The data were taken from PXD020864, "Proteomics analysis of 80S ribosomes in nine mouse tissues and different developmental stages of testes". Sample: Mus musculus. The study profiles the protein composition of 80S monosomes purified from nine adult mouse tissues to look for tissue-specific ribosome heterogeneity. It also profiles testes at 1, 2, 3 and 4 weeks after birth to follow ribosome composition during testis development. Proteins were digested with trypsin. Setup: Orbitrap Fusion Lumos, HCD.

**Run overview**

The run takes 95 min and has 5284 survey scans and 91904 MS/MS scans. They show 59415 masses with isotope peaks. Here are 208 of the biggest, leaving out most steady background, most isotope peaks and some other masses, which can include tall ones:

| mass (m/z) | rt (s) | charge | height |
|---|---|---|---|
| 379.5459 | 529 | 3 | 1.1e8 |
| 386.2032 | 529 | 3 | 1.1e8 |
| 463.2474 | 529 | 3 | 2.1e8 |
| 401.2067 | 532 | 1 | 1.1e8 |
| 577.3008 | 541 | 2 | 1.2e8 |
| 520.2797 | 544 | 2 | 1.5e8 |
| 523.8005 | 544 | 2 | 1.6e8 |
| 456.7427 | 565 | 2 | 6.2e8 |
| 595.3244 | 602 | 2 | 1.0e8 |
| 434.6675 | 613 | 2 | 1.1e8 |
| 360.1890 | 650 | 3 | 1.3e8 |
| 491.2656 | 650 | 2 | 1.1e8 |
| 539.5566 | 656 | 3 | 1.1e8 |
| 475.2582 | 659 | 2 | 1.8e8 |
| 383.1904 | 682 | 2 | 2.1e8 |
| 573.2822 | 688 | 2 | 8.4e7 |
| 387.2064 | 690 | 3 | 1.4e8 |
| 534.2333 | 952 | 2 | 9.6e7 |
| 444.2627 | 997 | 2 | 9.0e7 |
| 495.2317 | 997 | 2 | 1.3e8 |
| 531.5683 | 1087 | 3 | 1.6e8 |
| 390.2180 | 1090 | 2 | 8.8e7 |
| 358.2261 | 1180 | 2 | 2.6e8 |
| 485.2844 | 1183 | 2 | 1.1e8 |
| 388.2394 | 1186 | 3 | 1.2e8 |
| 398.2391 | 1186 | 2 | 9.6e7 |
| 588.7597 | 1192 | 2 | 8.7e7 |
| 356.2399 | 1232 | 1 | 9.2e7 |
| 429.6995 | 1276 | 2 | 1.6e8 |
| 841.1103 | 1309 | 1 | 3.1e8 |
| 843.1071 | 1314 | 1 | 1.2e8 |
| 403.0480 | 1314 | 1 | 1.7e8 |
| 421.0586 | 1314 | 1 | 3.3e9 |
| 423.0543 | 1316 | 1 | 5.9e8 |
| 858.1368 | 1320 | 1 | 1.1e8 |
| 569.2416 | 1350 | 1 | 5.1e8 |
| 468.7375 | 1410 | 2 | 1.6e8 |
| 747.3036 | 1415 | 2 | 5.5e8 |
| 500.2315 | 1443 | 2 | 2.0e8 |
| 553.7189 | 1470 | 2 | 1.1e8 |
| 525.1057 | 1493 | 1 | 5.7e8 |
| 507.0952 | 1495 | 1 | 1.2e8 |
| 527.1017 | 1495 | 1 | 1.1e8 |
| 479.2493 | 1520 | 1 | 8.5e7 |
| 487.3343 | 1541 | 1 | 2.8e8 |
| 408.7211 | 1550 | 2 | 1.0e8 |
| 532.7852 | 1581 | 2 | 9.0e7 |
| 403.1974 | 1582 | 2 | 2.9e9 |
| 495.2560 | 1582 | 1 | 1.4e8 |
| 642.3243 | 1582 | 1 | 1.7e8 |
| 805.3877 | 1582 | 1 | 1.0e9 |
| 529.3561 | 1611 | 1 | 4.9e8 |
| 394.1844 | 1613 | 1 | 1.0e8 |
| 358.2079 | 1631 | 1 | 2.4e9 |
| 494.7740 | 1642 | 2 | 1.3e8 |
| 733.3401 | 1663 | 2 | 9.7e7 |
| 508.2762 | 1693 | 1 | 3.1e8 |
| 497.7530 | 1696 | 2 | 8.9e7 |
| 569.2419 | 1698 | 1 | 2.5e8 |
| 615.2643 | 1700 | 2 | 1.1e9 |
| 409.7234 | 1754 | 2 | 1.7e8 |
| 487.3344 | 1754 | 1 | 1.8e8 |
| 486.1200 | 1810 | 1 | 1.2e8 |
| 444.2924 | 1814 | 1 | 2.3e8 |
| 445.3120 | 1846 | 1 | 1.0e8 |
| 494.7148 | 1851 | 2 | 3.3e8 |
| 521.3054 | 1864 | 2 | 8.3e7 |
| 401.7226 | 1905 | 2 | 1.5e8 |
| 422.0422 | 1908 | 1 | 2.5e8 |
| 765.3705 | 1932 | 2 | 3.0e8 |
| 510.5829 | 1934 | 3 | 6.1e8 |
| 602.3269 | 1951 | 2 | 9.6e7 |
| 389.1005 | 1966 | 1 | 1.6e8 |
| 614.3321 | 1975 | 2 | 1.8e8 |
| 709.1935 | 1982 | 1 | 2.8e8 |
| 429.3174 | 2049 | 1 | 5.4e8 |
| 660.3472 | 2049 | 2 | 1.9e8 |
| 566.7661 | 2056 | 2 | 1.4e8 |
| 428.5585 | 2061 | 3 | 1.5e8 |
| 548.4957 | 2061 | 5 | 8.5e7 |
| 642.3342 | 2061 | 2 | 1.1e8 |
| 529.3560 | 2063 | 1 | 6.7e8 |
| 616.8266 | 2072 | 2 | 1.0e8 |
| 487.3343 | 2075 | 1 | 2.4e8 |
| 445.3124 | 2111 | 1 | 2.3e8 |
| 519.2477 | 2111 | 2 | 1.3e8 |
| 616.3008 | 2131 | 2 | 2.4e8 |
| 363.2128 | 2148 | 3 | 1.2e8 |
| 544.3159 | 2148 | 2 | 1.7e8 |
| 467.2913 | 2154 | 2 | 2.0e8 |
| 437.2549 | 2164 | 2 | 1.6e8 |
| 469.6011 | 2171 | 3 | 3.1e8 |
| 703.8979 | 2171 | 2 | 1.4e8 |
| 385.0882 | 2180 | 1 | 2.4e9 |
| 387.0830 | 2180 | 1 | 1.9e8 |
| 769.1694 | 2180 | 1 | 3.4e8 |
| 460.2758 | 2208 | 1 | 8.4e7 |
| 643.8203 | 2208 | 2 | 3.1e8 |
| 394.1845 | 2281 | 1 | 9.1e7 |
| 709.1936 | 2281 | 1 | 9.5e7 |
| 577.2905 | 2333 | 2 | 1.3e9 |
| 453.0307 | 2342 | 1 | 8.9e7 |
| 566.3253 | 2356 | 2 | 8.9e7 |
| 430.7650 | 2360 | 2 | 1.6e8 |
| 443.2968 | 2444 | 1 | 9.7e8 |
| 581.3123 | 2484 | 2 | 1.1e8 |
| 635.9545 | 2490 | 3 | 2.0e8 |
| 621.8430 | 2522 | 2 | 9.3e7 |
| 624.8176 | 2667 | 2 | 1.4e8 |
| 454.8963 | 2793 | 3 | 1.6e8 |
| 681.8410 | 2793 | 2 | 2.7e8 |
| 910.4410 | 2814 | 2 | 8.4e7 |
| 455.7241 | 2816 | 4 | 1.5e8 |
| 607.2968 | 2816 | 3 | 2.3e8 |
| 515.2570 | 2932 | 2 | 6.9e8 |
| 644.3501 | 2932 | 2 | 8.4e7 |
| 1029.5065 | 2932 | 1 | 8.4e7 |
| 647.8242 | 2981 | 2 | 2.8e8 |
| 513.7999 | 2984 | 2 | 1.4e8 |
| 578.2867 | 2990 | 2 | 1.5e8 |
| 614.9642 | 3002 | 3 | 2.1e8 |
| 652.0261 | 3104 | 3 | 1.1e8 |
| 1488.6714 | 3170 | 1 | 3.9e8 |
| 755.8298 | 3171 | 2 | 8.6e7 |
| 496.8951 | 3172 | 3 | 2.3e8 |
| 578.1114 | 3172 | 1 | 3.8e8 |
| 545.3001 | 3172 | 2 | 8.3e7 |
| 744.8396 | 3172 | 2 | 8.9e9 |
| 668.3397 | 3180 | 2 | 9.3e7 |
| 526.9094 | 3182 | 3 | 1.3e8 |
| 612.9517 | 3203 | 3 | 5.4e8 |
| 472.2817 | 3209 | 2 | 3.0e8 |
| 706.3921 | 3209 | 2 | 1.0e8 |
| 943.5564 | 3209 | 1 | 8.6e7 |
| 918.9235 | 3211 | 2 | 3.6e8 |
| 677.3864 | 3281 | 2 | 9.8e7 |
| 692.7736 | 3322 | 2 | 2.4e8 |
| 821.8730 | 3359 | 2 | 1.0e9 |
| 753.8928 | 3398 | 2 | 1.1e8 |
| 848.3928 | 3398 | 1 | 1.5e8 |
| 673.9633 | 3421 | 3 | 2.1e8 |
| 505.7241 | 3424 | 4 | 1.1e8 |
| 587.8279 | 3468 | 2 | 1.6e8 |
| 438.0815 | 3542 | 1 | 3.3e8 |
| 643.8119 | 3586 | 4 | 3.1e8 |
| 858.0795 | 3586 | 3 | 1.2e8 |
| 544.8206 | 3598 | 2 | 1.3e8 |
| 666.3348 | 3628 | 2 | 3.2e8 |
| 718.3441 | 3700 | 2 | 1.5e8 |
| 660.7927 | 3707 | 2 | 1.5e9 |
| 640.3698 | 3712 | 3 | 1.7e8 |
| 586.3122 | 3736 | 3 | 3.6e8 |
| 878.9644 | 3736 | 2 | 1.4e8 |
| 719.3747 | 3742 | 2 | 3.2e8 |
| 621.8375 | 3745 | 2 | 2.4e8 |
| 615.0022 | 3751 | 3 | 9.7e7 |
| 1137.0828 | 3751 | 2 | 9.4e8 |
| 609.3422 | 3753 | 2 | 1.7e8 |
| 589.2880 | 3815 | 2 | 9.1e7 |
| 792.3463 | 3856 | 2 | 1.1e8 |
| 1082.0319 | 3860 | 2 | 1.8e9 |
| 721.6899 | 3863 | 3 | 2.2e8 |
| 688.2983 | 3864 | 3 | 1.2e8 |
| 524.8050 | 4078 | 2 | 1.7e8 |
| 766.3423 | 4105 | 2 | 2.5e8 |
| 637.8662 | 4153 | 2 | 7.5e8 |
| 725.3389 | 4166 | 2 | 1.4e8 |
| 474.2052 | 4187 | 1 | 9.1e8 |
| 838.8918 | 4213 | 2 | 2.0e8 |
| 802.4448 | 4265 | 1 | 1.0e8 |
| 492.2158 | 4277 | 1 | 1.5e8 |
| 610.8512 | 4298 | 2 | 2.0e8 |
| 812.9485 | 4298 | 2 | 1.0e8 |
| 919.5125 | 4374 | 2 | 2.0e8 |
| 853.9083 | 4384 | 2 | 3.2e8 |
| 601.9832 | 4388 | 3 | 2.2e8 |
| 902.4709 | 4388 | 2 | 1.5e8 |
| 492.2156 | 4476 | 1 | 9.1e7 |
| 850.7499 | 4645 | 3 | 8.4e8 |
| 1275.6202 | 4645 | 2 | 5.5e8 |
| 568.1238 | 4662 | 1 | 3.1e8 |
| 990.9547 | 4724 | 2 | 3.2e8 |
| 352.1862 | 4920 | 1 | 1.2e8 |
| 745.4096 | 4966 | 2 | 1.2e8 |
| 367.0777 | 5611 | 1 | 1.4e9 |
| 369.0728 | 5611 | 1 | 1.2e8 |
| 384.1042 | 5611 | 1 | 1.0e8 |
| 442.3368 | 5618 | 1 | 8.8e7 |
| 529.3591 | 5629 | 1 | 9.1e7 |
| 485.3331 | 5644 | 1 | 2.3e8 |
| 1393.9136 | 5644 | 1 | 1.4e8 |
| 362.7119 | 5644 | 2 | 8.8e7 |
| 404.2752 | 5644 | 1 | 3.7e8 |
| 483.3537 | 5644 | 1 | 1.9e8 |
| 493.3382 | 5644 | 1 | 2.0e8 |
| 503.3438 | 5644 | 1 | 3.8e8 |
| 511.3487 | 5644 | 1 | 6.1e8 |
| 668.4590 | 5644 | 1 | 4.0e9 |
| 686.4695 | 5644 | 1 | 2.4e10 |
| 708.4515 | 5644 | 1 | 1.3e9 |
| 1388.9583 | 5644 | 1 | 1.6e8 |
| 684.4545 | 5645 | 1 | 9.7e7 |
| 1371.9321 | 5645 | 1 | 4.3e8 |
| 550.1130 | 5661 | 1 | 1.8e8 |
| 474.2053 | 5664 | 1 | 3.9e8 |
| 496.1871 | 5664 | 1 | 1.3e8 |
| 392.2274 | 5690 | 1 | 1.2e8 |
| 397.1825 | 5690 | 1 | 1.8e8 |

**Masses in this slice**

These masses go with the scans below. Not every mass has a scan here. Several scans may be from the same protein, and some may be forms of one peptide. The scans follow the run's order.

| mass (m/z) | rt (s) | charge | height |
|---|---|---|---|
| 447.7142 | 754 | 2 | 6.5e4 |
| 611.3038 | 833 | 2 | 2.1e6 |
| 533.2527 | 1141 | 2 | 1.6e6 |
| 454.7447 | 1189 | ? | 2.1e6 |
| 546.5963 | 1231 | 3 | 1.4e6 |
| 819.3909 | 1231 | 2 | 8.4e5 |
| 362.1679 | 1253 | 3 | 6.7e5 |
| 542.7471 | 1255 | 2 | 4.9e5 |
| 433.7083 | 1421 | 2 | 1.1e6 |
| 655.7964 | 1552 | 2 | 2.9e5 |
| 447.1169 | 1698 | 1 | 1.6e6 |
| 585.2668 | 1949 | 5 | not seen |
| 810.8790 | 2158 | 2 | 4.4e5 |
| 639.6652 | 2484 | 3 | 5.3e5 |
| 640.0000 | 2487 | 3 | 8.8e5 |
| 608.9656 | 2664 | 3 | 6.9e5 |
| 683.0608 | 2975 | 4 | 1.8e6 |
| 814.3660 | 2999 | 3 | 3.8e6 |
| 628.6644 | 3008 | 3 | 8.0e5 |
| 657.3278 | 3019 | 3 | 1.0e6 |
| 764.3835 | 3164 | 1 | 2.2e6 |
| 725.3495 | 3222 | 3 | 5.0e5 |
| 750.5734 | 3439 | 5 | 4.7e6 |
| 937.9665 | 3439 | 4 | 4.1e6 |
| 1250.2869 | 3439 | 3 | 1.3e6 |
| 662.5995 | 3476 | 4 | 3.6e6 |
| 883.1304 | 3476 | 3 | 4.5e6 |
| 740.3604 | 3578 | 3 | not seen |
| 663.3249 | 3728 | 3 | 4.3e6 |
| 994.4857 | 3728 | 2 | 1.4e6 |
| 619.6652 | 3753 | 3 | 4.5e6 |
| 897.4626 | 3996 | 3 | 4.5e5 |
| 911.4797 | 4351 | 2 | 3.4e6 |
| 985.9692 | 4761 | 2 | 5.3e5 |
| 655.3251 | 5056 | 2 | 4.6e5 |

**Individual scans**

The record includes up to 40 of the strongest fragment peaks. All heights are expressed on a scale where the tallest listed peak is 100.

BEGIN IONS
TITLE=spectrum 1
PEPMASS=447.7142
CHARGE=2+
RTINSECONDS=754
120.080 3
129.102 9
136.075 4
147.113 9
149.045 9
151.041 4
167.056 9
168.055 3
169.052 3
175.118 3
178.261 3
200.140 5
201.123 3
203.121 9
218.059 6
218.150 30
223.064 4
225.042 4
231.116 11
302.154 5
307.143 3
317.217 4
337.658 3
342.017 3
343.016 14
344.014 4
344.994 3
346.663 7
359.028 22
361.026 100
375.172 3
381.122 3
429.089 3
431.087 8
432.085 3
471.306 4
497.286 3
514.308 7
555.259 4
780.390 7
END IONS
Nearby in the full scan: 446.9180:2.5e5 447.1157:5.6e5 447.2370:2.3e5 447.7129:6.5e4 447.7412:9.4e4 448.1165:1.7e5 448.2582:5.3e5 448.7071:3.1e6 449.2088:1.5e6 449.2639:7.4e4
Assignment: C[Carbamidomethyl]GYPAK[Carbamyl]R
Certainty: 30%
Other possibilities: -
Interpreted peaks:
* 136.075 = Imm-Y
* 175.118 = y1
* 218.059 = b2
* 381.122 = b3
* 497.286 = y4-NH3
* 514.308 = y4

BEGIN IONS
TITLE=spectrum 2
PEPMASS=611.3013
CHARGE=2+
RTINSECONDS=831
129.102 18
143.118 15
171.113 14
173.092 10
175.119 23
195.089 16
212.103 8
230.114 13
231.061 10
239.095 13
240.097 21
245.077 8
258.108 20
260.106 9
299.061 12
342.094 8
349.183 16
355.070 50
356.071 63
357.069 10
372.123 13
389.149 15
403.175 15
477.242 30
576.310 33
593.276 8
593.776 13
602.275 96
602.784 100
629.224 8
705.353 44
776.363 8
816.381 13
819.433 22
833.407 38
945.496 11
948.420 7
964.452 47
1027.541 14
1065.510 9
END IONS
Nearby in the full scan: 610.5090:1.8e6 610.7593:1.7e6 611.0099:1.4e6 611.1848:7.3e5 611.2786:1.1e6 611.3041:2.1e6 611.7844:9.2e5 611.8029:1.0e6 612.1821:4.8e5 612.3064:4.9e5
Assignment: RMDASASAASVR
Certainty: 90%
Other possibilities: -
Interpreted peaks:
* 175.119 = y1
* 403.175 = b3
* 819.433 = y9
* 948.420 = b10
* 1065.510 = y11
Likely co-fragmented peptide: QEMQEVQSSR (2+, m/z 611.28): b2 258.108, y3 349.183, b3 389.149, y4 477.242, y5 576.310, y6 705.353, y7 833.407, y8 964.452

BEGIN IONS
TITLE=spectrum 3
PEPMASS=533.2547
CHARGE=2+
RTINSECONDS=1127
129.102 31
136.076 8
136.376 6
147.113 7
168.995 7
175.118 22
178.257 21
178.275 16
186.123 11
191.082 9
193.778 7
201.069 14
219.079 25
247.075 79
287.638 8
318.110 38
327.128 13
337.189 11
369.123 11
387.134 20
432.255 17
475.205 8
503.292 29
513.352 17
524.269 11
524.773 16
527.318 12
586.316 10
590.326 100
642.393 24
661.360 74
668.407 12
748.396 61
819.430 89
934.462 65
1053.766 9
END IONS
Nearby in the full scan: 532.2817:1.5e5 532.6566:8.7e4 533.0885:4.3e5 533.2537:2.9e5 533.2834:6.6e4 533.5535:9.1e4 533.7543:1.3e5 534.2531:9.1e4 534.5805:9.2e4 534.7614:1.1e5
Relative to scan 2, this peptide measures about 156.09 Da lighter. Shared peaks include that scan's y1 and y9. Shifted by that mass: scan 2's b3 to 247.075 (b2 here).
Assignment: MDASASAASVR
Certainty: 99%
Other possibilities: -
Interpreted peaks:
* 175.118 = y1
* 219.079 = a2
* 247.075 = b2
* 318.110 = b3
* 387.134 = b4-H2O
* 432.255 = y4
* 503.292 = y5
* 590.326 = y6
* 661.360 = y7
* 748.396 = y8
* 819.430 = y9
* 934.462 = y10

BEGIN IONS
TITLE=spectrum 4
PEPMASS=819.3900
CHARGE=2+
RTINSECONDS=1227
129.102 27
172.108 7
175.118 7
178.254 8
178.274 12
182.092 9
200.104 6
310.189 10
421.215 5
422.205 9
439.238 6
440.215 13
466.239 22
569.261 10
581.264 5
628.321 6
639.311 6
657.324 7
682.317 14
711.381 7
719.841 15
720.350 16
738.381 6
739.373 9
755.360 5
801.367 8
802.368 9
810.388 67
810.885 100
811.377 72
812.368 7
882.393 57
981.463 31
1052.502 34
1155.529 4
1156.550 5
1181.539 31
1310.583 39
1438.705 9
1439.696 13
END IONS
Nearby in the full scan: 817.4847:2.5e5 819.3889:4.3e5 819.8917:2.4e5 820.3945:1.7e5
Assignment: QAKEEAVAETDQYR
Certainty: 99%
Other possibilities: -
Interpreted peaks:
* 172.108 = a2
* 175.118 = y1
* 182.092 = b2-H2O
* 200.104 = b2
* 310.189 = b3-H2O
* 440.215 = b4-NH3
* 466.239 = y3
* 569.261 = b5-NH3
* 581.264 = y4
* 639.311 = b6-H2O
* 657.324 = b6
* 682.317 = y5
* 719.841 = y12++
* 738.381 = b7-H2O
* 755.360 = y13++
* 810.388 = parent-H2O++
* 810.885 = parent-NH3++
* 882.393 = y7
* 981.463 = y8
* 1052.502 = y9
* 1181.539 = y10
* 1310.583 = y11

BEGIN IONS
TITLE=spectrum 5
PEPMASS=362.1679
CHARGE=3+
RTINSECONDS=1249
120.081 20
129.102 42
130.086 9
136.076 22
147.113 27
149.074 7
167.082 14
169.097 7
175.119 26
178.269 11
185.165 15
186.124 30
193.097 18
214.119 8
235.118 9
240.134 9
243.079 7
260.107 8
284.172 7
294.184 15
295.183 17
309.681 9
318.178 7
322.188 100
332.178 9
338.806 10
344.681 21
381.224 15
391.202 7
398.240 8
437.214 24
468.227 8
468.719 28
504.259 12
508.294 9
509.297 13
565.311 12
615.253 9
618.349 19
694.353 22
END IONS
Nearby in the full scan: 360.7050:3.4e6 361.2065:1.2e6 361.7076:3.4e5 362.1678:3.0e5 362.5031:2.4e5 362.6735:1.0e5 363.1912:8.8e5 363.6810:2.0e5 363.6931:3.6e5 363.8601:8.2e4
Assignment: MQMEKDFR
Certainty: 99%
Other possibilities: -
Interpreted peaks:
* 120.081 = Imm-F
* 175.119 = y1
* 243.079 = b2-NH3
* 260.107 = b2
* 322.188 = y2
* 437.214 = y3
* 468.227 = y7-H2O++
* 468.719 = y7-NH3++
* 565.311 = y4
* 694.353 = y5

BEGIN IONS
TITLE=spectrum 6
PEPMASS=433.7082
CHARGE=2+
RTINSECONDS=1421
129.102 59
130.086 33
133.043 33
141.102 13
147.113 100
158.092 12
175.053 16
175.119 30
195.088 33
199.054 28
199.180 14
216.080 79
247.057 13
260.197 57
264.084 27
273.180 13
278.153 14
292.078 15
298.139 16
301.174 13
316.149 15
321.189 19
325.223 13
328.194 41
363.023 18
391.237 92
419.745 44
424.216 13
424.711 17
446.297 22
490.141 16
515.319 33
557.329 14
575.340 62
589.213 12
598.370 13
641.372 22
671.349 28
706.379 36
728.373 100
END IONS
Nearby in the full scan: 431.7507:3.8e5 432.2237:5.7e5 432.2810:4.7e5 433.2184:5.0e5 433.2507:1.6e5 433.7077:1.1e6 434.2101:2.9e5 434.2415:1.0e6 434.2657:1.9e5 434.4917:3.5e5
Assignment: C[Carbamidomethyl]MESVIK
Certainty: 99%
Other possibilities: -
Interpreted peaks:
* 129.102 = y1-H2O
* 130.086 = y1-NH3
* 133.043 = a1
* 147.113 = y1
* 260.197 = y2
* 264.084 = a2
* 292.078 = b2
* 298.139 = internal ESV-H2O
* 316.149 = internal ESV
* 446.297 = y4
* 490.141 = b4-H2O
* 557.329 = y5-H2O
* 575.340 = y5
* 589.213 = b5-H2O
* 706.379 = y6

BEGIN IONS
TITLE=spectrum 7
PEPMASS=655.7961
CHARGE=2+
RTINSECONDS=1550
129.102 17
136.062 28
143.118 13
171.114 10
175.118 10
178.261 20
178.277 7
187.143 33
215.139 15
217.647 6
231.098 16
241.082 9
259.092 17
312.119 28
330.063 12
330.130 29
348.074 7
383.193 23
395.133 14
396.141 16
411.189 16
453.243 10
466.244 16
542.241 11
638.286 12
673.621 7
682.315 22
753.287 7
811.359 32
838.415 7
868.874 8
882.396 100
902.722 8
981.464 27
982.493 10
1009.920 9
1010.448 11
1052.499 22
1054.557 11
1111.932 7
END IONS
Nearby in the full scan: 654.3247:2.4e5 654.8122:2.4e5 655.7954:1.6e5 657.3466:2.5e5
Relative to scan 4, the neutral mass is about 327.19 Da lighter. The peaks in common include scan 4's y1, y3, y5, y7, y8 and y9. Shifted by that mass: scan 4's b6 to 330.130 (b3 here).
Assignment: EEAVAETDQYR
Certainty: 99%
Other possibilities: -
Interpreted peaks:
* 143.118 = internal AV-CO
* 171.114 = internal AV
* 175.118 = y1
* 231.098 = a2
* 241.082 = b2-H2O
* 259.092 = b2
* 312.119 = b3-H2O
* 330.130 = b3
* 411.189 = b4-H2O
* 466.244 = y3
* 682.315 = y5
* 811.359 = y6
* 882.396 = y7
* 981.464 = y8
* 1052.499 = y9

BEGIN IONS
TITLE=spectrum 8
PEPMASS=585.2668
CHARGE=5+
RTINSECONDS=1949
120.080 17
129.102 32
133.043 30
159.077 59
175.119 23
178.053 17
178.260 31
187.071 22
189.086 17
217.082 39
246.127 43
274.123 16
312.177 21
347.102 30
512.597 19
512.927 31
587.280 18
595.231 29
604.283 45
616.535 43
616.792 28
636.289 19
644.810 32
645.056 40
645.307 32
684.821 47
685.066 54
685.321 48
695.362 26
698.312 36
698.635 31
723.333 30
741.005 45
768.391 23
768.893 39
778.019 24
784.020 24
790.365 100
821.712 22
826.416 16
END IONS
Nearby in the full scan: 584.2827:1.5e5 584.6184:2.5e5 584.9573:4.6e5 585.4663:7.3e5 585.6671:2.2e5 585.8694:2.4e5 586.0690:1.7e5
Assignment: DAC[Carbamidomethyl]IIEKGEEHC[Carbamidomethyl]GHLIEAHKEC[Carbamidomethyl]MR
Certainty: 90%
Other possibilities: -
Interpreted peaks:
* 133.043 = Imm-C(cam)
* 159.077 = a2
* 175.119 = y1
* 187.071 = b2
* 347.102 = b3
* 587.280 = y9++
* 595.231 = y4
* 636.289 = y15+++
* 698.312 = y17+++
* 723.333 = y5
* 741.005 = y18+++
* 784.020 = y19+++
* 821.712 = y20+++

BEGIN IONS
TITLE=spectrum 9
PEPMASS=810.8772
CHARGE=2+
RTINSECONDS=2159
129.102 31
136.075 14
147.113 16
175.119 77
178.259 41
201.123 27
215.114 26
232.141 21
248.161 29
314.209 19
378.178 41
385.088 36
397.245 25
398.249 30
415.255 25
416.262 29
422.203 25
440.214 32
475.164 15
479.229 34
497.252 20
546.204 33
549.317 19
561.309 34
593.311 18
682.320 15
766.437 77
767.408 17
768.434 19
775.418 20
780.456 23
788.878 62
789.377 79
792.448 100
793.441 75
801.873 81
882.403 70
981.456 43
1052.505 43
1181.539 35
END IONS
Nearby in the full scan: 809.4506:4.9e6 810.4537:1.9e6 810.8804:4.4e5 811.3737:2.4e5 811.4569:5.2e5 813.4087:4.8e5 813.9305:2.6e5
Against scan 4, this peptide measures about 17.03 Da lighter. Recurring here: scan 4's y1, y5, y7, y8, y9 and y10.
Assignment: [Gln->pyro-Glu]-QAKEEAVAETDQYR
Certainty: 90%
Other possibilities: -
Interpreted peaks:
* 136.075 = Imm-Y
* 175.119 = y1
* 422.203 = b4-H2O
* 440.214 = b4
* 682.320 = y5
* 801.873 = parent-H2O++
* 882.403 = y7
* 981.456 = y8
* 1052.505 = y9
* 1181.539 = y10

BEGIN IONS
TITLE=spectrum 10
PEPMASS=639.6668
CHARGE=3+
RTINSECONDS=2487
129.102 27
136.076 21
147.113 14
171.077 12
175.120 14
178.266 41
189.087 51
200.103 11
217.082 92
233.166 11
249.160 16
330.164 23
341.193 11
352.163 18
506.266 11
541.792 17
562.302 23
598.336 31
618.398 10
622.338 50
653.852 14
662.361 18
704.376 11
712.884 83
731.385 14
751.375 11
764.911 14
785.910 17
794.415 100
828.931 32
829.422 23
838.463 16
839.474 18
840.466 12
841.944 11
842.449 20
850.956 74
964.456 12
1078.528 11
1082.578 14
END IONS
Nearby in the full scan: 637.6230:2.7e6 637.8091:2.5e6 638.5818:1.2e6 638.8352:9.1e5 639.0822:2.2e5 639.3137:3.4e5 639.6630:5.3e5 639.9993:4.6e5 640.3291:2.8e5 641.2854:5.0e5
Assignment: SELYTQIASDRLQAHGK
Certainty: 99%
Other possibilities: -
Interpreted peaks:
* 129.102 = y1-H2O
* 136.076 = Imm-Y
* 147.113 = y1
* 189.087 = a2
* 200.103 = internal QA
* 217.082 = b2
* 330.164 = b3
* 341.193 = y3
* 506.266 = y9++
* 541.792 = y10++
* 598.336 = y11++
* 653.852 = y12-NH3++
* 662.361 = y12++
* 704.376 = y13-NH3++
* 712.884 = y13++
* 785.910 = y14-NH3++
* 794.415 = y14++
* 841.944 = y15-H2O++
* 842.449 = y15-NH3++
* 850.956 = y15++
* 1082.578 = y10

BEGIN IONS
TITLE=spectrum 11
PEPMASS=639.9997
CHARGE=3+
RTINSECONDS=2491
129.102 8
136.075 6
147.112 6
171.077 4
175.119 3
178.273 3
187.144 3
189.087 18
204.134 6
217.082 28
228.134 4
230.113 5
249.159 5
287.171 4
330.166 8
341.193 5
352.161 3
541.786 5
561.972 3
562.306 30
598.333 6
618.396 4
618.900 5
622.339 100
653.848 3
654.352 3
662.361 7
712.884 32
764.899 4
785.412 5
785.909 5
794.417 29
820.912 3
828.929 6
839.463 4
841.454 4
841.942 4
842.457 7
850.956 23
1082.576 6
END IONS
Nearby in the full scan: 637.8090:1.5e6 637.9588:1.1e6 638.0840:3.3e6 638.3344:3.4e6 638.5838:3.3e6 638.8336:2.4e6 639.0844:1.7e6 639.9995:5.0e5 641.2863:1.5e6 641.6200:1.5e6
Assignment: SELYTQIASDRLQAHGK isolated at M+1
Certainty: 99%
Other possibilities: -
Interpreted peaks:
* 129.102 = y1-H2O
* 136.075 = Imm-Y
* 147.112 = y1
* 189.087 = a2
* 204.134 = y2
* 217.082 = b2
* 230.113 = internal TQ
* 330.166 = b3
* 341.193 = y3
* 541.786 = y10++
* 598.333 = y11++
* 653.848 = y12-NH3++
* 654.352 = y12-NH3++ isotope
* 662.361 = y12++
* 712.884 = y13++
* 785.412 = y14-H2O++
* 785.909 = y14-NH3++
* 794.417 = y14++
* 841.942 = y15-H2O++
* 850.956 = y15++
* 1082.576 = y10

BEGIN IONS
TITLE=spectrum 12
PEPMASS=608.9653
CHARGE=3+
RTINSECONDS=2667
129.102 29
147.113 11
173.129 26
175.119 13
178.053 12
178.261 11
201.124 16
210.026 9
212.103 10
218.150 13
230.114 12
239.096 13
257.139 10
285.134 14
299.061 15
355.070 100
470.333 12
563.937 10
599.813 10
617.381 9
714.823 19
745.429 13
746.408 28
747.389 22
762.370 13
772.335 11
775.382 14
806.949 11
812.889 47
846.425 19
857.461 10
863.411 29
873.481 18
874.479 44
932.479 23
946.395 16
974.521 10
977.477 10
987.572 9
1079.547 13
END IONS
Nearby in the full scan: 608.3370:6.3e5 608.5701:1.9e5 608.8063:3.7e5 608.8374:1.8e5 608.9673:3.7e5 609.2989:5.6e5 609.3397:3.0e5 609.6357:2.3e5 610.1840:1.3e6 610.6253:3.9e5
Assignment: VTTEEYQKAAEEVEAK
Certainty: 99%
Other possibilities: -
Interpreted peaks:
* 129.102 = y1-H2O
* 147.113 = y1
* 173.129 = a2
* 201.124 = b2
* 218.150 = y2
* 762.370 = y13++
* 775.382 = y7
* 812.889 = y14++
* 846.425 = y8
* 863.411 = y15++
* 974.521 = y9

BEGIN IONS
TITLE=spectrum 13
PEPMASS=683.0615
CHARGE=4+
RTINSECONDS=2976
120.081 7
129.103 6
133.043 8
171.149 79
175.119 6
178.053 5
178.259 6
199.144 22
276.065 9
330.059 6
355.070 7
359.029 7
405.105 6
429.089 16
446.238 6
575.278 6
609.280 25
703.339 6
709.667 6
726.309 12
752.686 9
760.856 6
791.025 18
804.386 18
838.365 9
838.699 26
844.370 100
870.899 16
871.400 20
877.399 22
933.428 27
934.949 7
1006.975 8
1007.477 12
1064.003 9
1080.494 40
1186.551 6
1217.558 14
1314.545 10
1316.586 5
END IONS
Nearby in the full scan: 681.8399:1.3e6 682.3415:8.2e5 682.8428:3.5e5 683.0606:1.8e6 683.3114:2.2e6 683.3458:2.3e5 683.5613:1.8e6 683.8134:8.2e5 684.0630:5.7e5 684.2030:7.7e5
Assignment: VVC[Carbamidomethyl]DENGSKGYGFVHFETQEAAER
Certainty: 99%
Other possibilities: -
Interpreted peaks:
* 120.081 = Imm-F
* 133.043 = Imm-C(cam)
* 171.149 = a2
* 175.119 = y1
* 199.144 = b2
* 276.065 = internal C[Carbamidomethyl]D
* 405.105 = internal C[Carbamidomethyl]DE
* 446.238 = y4
* 575.278 = y5
* 609.280 = y10++
* 703.339 = y6
* 709.667 = y19+++
* 752.686 = y20+++
* 760.856 = y13++
* 791.025 = y21+++
* 804.386 = y7
* 844.370 = y22+++
* 870.899 = y15++
* 871.400 = y15++ isotope
* 877.399 = y23+++
* 933.428 = y8
* 934.949 = y16++
* 1006.975 = y18++
* 1007.477 = y18++ isotope
* 1064.003 = y19++
* 1080.494 = y9
* 1217.558 = y10

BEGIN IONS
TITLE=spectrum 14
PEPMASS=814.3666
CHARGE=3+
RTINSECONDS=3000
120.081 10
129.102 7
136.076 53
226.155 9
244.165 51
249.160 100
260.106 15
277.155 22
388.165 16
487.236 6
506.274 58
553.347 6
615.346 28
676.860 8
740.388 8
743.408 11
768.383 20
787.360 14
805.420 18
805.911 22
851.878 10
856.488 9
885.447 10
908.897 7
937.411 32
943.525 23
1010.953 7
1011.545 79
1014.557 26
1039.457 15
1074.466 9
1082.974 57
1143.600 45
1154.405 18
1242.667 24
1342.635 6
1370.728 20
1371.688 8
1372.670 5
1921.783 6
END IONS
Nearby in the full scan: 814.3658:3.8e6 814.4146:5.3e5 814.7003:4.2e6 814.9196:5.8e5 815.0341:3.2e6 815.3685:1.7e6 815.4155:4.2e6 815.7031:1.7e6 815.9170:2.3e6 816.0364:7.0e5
Assignment: YISGFGNEC[Carbamidomethyl]ASEDPRC[Carbamidomethyl]PGSLPK
Certainty: 90%
Other possibilities: -
Interpreted peaks:
* 120.081 = Imm-F
* 129.102 = y1-H2O
* 136.076 = Imm-Y
* 226.155 = y2-H2O
* 244.165 = y2
* 249.160 = a2
* 277.155 = b2
* 506.274 = y9++
* 787.360 = y14++
* 851.878 = y15++
* 908.897 = y16++
* 937.411 = y17++
* 1010.953 = y18++
* 1011.545 = y9
* 1039.457 = y19++
* 1074.466 = y20-NH3++
* 1082.974 = y20++
* 1342.635 = y12

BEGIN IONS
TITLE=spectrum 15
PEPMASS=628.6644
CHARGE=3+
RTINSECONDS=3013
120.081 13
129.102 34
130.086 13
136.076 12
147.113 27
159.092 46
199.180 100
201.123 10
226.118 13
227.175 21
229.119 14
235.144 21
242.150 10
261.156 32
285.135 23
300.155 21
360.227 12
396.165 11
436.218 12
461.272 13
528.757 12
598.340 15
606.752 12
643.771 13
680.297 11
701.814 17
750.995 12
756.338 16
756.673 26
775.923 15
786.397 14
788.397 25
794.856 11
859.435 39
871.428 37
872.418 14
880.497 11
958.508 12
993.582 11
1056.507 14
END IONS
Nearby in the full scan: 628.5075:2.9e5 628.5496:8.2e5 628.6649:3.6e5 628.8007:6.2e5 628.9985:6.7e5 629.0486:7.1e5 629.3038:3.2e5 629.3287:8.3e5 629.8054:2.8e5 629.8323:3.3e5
Assignment: FWKEHHFEAIALVEK
Certainty: 60%
Other possibilities: -
Interpreted peaks:
* 120.081 = Imm-F
* 129.102 = y1-H2O
* 130.086 = y1-NH3
* 147.113 = y1
* 159.092 = Imm-W
* 775.923 = y13++
Likely co-fragmented peptide: DLAVAGPEMQVK (2+, m/z 629.33): b2 229.119, b3 300.155, y7 788.397, y8 859.435, y9 958.508

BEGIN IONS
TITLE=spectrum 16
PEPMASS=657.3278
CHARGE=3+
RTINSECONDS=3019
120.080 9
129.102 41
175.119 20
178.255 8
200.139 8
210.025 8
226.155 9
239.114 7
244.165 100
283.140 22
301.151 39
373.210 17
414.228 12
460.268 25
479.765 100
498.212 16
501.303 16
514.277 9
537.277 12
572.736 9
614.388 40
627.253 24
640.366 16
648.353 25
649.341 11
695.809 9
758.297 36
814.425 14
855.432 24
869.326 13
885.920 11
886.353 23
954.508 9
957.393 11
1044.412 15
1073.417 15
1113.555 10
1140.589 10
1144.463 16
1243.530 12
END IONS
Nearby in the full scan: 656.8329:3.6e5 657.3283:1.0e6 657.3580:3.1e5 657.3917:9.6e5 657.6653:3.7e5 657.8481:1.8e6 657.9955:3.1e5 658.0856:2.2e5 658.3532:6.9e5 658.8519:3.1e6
Assignment: AKGPILFVAGQDDHC[Carbamidomethyl]WR
Certainty: 90%
Other possibilities: -
Interpreted peaks:
* 120.080 = b3-H2O++
* 175.119 = y1
* 200.139 = b2
* 572.736 = y9++
* 695.809 = y11++
* 885.920 = y15++
* 1073.417 = y8
* 1144.463 = y9
* 1243.530 = y10
Likely co-fragmented peptide: IQKLESDISAQMEYC[Carbamidomethyl]R (3+, m/z 657.65): y3 498.212, y4 627.253, y5 758.297, y6 886.353, y7 957.393

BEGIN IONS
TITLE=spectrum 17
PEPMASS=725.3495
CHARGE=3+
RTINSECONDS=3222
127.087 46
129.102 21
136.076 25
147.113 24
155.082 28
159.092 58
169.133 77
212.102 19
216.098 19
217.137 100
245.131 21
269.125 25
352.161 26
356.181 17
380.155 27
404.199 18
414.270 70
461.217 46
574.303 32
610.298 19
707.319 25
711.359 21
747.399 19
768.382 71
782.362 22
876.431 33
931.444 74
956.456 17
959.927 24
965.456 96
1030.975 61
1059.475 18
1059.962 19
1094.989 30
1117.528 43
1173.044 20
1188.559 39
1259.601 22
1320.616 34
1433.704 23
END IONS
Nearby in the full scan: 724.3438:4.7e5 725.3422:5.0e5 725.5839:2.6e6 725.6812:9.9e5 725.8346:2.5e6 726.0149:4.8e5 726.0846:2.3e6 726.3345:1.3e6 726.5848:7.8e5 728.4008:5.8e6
Assignment: IMGSQSHLSDEIEEQTLEK
Certainty: 90%
Other possibilities: -
Interpreted peaks:
* 129.102 = y1-H2O
* 147.113 = y1
* 217.137 = a2
* 245.131 = b2
* 876.431 = y7
* 956.456 = y17-H2O++
* 965.456 = y17++
* 1030.975 = y18++
* 1320.616 = y11
* 1433.704 = y12
Likely co-fragmented peptide: GPNGASAGVAAQHSQC[Carbamidomethyl]FAAWYGHC[Carbamidomethyl]PGLK (4+, m/z 725.58): b2 155.082, b3 269.125, y4 414.270, y5 574.303, y6 711.359, y7 768.382, y8 931.444, y9 1117.528, y10 1188.559, y11 1259.601

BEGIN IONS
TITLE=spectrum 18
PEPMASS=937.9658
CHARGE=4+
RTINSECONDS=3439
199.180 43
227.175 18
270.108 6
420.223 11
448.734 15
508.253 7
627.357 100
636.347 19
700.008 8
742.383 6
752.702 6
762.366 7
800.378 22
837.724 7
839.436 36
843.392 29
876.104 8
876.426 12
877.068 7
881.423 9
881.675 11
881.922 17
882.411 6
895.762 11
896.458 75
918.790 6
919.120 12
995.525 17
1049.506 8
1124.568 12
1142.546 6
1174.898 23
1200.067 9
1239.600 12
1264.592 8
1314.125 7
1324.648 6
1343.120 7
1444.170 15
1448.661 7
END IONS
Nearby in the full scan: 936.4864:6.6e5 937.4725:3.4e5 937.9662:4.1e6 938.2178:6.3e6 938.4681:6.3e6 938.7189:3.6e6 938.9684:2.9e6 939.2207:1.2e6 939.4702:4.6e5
Assignment: ILPSVSHKPFESIDQGHVTHNWDEVGPDPNQLR
Certainty: 90%
Other possibilities: -
Interpreted peaks:
* 199.180 = a2
* 227.175 = b2
* 270.108 = internal GPD
* 420.223 = y7++
* 448.734 = y8++
* 508.253 = internal PSVSH
* 627.357 = y5
* 636.347 = internal PSVSHK
* 742.383 = y6
* 839.436 = y7
* 881.423 = y31++++
* 881.675 = y31++++ isotope
* 881.922 = y31++++ 2nd isotope
* 896.458 = y8
* 995.525 = y9
* 1124.568 = y10
* 1142.546 = y30+++
* 1174.898 = y31+++
* 1239.600 = y11
* 1444.170 = y25++

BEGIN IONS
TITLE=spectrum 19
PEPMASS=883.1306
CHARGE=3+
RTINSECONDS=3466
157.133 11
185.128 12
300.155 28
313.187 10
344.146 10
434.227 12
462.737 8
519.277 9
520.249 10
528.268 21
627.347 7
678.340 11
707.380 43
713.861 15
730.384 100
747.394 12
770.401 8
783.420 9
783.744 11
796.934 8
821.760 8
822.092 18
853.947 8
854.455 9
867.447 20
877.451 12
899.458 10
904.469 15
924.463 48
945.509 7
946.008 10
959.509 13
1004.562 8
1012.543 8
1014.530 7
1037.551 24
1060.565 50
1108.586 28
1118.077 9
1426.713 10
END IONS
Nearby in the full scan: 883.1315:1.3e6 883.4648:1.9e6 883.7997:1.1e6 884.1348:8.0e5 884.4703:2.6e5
Assignment: ALDLDPSKTNVSGGAIALGHPLGGSGSR
Certainty: 99%
Other possibilities: -
Interpreted peaks:
* 157.133 = a2
* 185.128 = b2
* 300.155 = b3
* 313.187 = internal PSK
* 344.146 = internal DLD
* 434.227 = y9++
* 462.737 = y10++
* 519.277 = y11++
* 520.249 = y6
* 528.268 = b5
* 627.347 = internal PSKTNV
* 678.340 = b14++
* 713.861 = b15++
* 730.384 = y8
* 747.394 = y17++
* 770.401 = b16++
* 783.420 = y25+++
* 796.934 = y18++
* 821.760 = y26+++
* 822.092 = y26+++ isotope
* 853.947 = y19++
* 854.455 = y19++ isotope
* 867.447 = y9
* 877.451 = parent-NH3+++
* 904.469 = y20++
* 924.463 = y10
* 959.509 = b20++
* 1037.551 = y11
* 1060.565 = y23++
* 1108.586 = y12
* 1118.077 = y24++
* 1426.713 = b15

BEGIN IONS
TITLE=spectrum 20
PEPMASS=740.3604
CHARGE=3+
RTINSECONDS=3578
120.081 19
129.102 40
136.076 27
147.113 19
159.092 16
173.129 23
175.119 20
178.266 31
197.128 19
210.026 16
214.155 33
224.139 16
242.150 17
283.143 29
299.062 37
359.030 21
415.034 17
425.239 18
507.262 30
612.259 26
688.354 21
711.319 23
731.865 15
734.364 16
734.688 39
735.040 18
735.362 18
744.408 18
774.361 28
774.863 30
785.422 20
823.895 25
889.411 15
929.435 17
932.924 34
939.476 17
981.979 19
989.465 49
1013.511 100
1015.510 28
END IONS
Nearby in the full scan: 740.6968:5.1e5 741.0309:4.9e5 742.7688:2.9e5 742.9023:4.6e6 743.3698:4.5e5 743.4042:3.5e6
Assignment: QLLSMVC[Carbamidomethyl]DMKPEVHVNYR
Certainty: 90%
Other possibilities: -
Interpreted peaks:
* 136.076 = Imm-Y
* 175.119 = y1
* 214.155 = a2
* 224.139 = b2-H2O
* 242.150 = b2
* 425.239 = b4-NH3
* 507.262 = y8++
* 688.354 = y5
* 734.364 = parent-H2O+++
* 734.688 = parent-NH3+++
* 774.361 = y12++
* 774.863 = y12++ isotope
* 823.895 = y13++
* 889.411 = y14++
* 929.435 = b8-H2O
* 932.924 = y15++
* 989.465 = y16++
* 1013.511 = y8

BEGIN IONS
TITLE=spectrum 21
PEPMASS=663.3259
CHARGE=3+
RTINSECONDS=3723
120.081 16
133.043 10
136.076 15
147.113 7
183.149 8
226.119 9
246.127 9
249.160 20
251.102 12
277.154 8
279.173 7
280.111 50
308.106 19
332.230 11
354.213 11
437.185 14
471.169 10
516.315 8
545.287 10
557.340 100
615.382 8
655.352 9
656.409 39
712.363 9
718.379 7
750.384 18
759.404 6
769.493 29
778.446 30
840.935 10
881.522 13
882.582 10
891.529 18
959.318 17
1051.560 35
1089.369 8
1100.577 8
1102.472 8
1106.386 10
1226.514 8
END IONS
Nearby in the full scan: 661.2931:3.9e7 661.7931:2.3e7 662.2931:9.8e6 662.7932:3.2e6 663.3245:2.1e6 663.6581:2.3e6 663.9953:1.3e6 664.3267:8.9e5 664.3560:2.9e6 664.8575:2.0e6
Assignment: C[Carbamidomethyl]FYNSDGDFLIVPQKGK
Certainty: 99%
Other possibilities: -
Interpreted peaks:
* 120.081 = Imm-F
* 133.043 = a1
* 136.076 = Imm-Y
* 147.113 = y1
* 226.119 = internal PQ
* 279.173 = y5++
* 280.111 = a2
* 308.106 = b2
* 332.230 = y3
* 354.213 = internal PQK
* 471.169 = b3
* 557.340 = y5
* 656.409 = y6
* 759.404 = y14++
* 769.493 = y7
* 840.935 = y15++
* 882.582 = y8
* 959.318 = b8
* 1089.369 = b9-NH3
* 1106.386 = b9

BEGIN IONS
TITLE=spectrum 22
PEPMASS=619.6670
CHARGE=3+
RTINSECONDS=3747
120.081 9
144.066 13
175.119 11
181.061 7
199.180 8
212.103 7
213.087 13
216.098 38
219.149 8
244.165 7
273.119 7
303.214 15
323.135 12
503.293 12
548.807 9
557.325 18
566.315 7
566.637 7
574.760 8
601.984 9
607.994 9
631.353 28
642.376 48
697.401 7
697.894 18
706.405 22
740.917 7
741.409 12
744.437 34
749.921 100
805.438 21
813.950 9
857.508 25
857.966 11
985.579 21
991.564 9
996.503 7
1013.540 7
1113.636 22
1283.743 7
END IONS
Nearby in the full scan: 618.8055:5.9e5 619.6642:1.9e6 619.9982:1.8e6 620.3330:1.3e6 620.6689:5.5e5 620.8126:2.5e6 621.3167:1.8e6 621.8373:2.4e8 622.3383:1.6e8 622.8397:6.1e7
Assignment: [Acetyl]-TSQSQGIQQLLQAEKR
Certainty: 99%
Other possibilities: -
Interpreted peaks:
* 144.066 = b1
* 175.119 = y1
* 213.087 = b2-H2O
* 216.098 = internal SQ
* 273.119 = internal SQG
* 303.214 = y2
* 503.293 = y4
* 548.807 = y9-NH3++
* 557.325 = y9++
* 631.353 = y5
* 642.376 = y11++
* 697.401 = y12-H2O++
* 697.894 = y12-NH3++
* 706.405 = y12++
* 740.917 = y13-H2O++
* 741.409 = y13-NH3++
* 744.437 = y6
* 749.921 = y13++
* 805.438 = y14-NH3++
* 813.950 = y14++
* 985.579 = y8
* 1113.636 = y9
* 1283.743 = y11

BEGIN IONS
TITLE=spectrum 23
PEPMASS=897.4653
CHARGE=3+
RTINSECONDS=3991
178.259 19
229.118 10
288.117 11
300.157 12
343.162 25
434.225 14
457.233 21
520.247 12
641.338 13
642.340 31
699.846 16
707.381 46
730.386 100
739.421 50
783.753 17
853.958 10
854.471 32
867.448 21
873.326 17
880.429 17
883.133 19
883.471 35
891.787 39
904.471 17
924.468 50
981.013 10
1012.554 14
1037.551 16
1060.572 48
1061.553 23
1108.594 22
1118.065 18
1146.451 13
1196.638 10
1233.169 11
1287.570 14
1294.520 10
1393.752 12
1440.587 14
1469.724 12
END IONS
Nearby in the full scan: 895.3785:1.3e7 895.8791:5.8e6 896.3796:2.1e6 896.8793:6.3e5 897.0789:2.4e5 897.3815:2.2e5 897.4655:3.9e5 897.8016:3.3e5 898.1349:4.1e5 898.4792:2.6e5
Assignment: [Carbamyl]-ALDLDPSKTNVSGGAIALGHPLGGSGSR
Certainty: 25%
Other possibilities: -
Interpreted peaks:
* 229.118 = internal LD
* 343.162 = b3
* 434.225 = y9++
* 457.233 = internal LDLD
* 520.247 = y6
* 699.846 = b14++
* 730.386 = y8
* 853.958 = y19++
* 867.448 = y9
* 891.787 = parent-NH3+++
* 904.471 = y20++
* 924.468 = y10
* 981.013 = b20++
* 1037.551 = y11
* 1060.572 = y23++
* 1108.594 = y12
* 1118.065 = y24++
* 1469.724 = b15

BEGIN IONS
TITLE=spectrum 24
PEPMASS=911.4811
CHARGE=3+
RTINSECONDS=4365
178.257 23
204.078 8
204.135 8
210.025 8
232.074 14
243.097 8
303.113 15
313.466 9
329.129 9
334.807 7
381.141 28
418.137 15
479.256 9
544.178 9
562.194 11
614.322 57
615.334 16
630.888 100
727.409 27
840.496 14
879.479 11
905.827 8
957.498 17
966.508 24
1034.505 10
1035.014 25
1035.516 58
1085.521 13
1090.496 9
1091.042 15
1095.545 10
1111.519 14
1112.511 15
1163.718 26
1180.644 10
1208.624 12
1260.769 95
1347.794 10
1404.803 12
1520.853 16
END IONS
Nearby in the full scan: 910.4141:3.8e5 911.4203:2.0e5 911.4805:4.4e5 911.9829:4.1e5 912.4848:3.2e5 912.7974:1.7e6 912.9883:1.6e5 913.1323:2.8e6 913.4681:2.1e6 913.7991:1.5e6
Assignment: QWLLFEMSKNSLEEKKPTEAPPK isolated at M+2
Certainty: 25%
Other possibilities: YEFSNKGADIFLESLSRLNFLLR - 20%
Interpreted peaks, assuming the first:
* 727.409 = y13++
* 957.498 = y17++
* 1035.516 = b8
* 1095.545 = b18++
* 1208.624 = y21++

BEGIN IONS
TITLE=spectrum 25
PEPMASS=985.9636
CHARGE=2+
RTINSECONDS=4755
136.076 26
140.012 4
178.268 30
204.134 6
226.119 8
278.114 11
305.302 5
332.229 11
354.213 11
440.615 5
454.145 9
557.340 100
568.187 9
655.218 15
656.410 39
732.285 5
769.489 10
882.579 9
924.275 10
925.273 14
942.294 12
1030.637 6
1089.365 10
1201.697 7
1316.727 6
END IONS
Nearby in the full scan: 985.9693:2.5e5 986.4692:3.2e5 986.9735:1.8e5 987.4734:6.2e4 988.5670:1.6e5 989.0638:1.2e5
Compared with scan 21, the neutral mass is about 17.04 Da lighter. Recurring here: that scan's y3, y5, y6, y7 and y8. Shifted by that mass: that scan's b8 to 942.294, b9 to 1089.365.
Assignment: C[Pyro-carbamidomethyl]FYNSDGDFLIVPQKGK
Certainty: 70%
Other possibilities: -
Interpreted peaks:
* 136.076 = Imm-Y
* 204.134 = y2
* 226.119 = internal PQ
* 278.114 = internal YN
* 332.229 = y3
* 354.213 = internal PQK
* 454.145 = b3
* 557.340 = y5
* 568.187 = b4
* 655.218 = b5
* 656.410 = y6
* 769.489 = y7
* 882.579 = y8
* 924.275 = b8-H2O
* 925.273 = b8-NH3
* 942.294 = b8
* 1089.365 = b9
* 1201.697 = y11
* 1316.727 = y12

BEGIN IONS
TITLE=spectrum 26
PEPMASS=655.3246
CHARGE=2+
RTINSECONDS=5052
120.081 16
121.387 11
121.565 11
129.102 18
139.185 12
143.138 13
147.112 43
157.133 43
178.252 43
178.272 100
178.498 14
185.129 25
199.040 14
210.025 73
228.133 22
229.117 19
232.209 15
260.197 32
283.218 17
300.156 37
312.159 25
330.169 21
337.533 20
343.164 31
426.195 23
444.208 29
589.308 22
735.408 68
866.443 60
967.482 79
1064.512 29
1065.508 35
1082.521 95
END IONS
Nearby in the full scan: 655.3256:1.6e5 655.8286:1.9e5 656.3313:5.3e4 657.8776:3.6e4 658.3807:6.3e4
Assignment: [Carbamyl]-ALDTMNFDVIK
Certainty: 75%
Other possibilities: -
Interpreted peaks:
* 120.081 = Imm-F
* 129.102 = y1-H2O
* 147.112 = y1
* 228.133 = b2
* 229.117 = internal LD
* 260.197 = y2
* 343.164 = b3
* 426.195 = b4-H2O
* 444.208 = b4
* 589.308 = y10-H2O++
* 735.408 = y6
* 866.443 = y7
* 967.482 = y8
* 1064.512 = y9-H2O
* 1065.508 = y9-NH3
* 1082.521 = y9

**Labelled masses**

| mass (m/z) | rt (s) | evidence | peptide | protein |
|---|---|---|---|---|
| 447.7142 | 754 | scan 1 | C[Carbamidomethyl]GYPAK[Carbamyl]R (only a guess) | Rpl37, if the peptide is right |
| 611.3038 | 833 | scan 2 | RMDASASAASVR | Akr7a2 |
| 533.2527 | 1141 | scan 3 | MDASASAASVR | Akr7a2 |
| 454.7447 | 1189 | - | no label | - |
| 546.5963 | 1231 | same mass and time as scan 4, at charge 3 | QAKEEAVAETDQYR | Atp6v1g3 |
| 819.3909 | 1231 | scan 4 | QAKEEAVAETDQYR | Atp6v1g3 |
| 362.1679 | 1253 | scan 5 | MQMEKDFR | Atp6v1g3 |
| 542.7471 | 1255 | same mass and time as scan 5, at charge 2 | MQMEKDFR | Atp6v1g3 |
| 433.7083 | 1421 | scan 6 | C[Carbamidomethyl]MESVIK | Atp6v1g3 |
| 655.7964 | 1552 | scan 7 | EEAVAETDQYR | Atp6v1g3 |
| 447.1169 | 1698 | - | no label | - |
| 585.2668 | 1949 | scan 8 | DAC[Carbamidomethyl]IIEKGEEHC[Carbamidomethyl]GHLIEAHKEC[Carbamidomethyl]MR | Cox17 |
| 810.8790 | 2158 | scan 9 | [Gln->pyro-Glu]-QAKEEAVAETDQYR | Atp6v1g3 |
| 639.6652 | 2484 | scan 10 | SELYTQIASDRLQAHGK | Acot4 |
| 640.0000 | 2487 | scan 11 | SELYTQIASDRLQAHGK isolated at M+1 | Acot4 |
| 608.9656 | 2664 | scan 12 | VTTEEYQKAAEEVEAK | Chchd3 |
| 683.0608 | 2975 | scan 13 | VVC[Carbamidomethyl]DENGSKGYGFVHFETQEAAER | Pabpc1 |
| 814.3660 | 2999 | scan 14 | YISGFGNEC[Carbamidomethyl]ASEDPRC[Carbamidomethyl]PGSLPK | Hgd |
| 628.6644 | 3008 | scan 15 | FWKEHHFEAIALVEK (uncertain) | Akr7a2, if the peptide is right |
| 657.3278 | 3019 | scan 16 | AKGPILFVAGQDDHC[Carbamidomethyl]WR | Acot4 |
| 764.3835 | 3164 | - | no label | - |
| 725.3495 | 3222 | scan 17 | IMGSQSHLSDEIEEQTLEK | Atp6v1g3 |
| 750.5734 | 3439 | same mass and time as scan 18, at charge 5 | ILPSVSHKPFESIDQGHVTHNWDEVGPDPNQLR | Hgd |
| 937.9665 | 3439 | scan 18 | ILPSVSHKPFESIDQGHVTHNWDEVGPDPNQLR | Hgd |
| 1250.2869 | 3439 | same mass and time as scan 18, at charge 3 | ILPSVSHKPFESIDQGHVTHNWDEVGPDPNQLR | Hgd |
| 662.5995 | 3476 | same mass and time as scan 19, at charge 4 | ALDLDPSKTNVSGGAIALGHPLGGSGSR | Acaa2 |
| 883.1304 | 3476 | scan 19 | ALDLDPSKTNVSGGAIALGHPLGGSGSR | Acaa2 |
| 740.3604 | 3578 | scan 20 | QLLSMVC[Carbamidomethyl]DMKPEVHVNYR | Atp6v1g3 |
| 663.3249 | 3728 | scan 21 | C[Carbamidomethyl]FYNSDGDFLIVPQKGK | Hgd |
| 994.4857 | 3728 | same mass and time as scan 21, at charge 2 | C[Carbamidomethyl]FYNSDGDFLIVPQKGK | Hgd |
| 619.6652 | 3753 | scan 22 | [Acetyl]-TSQSQGIQQLLQAEKR | Atp6v1g3 |
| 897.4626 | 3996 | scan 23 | [Carbamyl]-ALDLDPSKTNVSGGAIALGHPLGGSGSR (only a guess) | Acaa2, if the peptide is right |
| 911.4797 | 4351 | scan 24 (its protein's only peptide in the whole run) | QWLLFEMSKNSLEEKKPTEAPPK isolated at M+2 (only a guess) | Cd74, if the peptide is right (rests on one peptide) |
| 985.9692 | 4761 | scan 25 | C[Pyro-carbamidomethyl]FYNSDGDFLIVPQKGK (uncertain) | Hgd, if the peptide is right |
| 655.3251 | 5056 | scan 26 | [Carbamyl]-ALDTMNFDVIK (uncertain) | Pabpc1, if the peptide is right |

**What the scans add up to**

- Scans 2 and 3: 2 peptides of Aflatoxin B1 aldehyde reductase member 2 (Akr7a2, Q8CG76). These scans cover residues 58-69 of its 367 residues. Scan 15 may belong here too.
- Scans 4, 5, 6, 7, 9, 17, 20 and 22: 7 peptides of V-type proton ATPase subunit G 3 (Atp6v1g3, Q8BMC1). These scans cover residues 2-17, 35-56, 62-80 and 91-115 of its 118 residues.
- Scans 10, 11 and 16: 2 peptides of Peroxisomal succinyl-coenzyme A thioesterase (Acot4, Q8BWN8). These scans cover residues 314-347 of its 421 residues.
- Scans 14, 18 and 21: 3 peptides of Homogentisate 1,2-dioxygenase (Hgd, O09173). These scans cover residues 6-27, 64-96 and 146-162 of its 445 residues. Scan 25 may belong here too.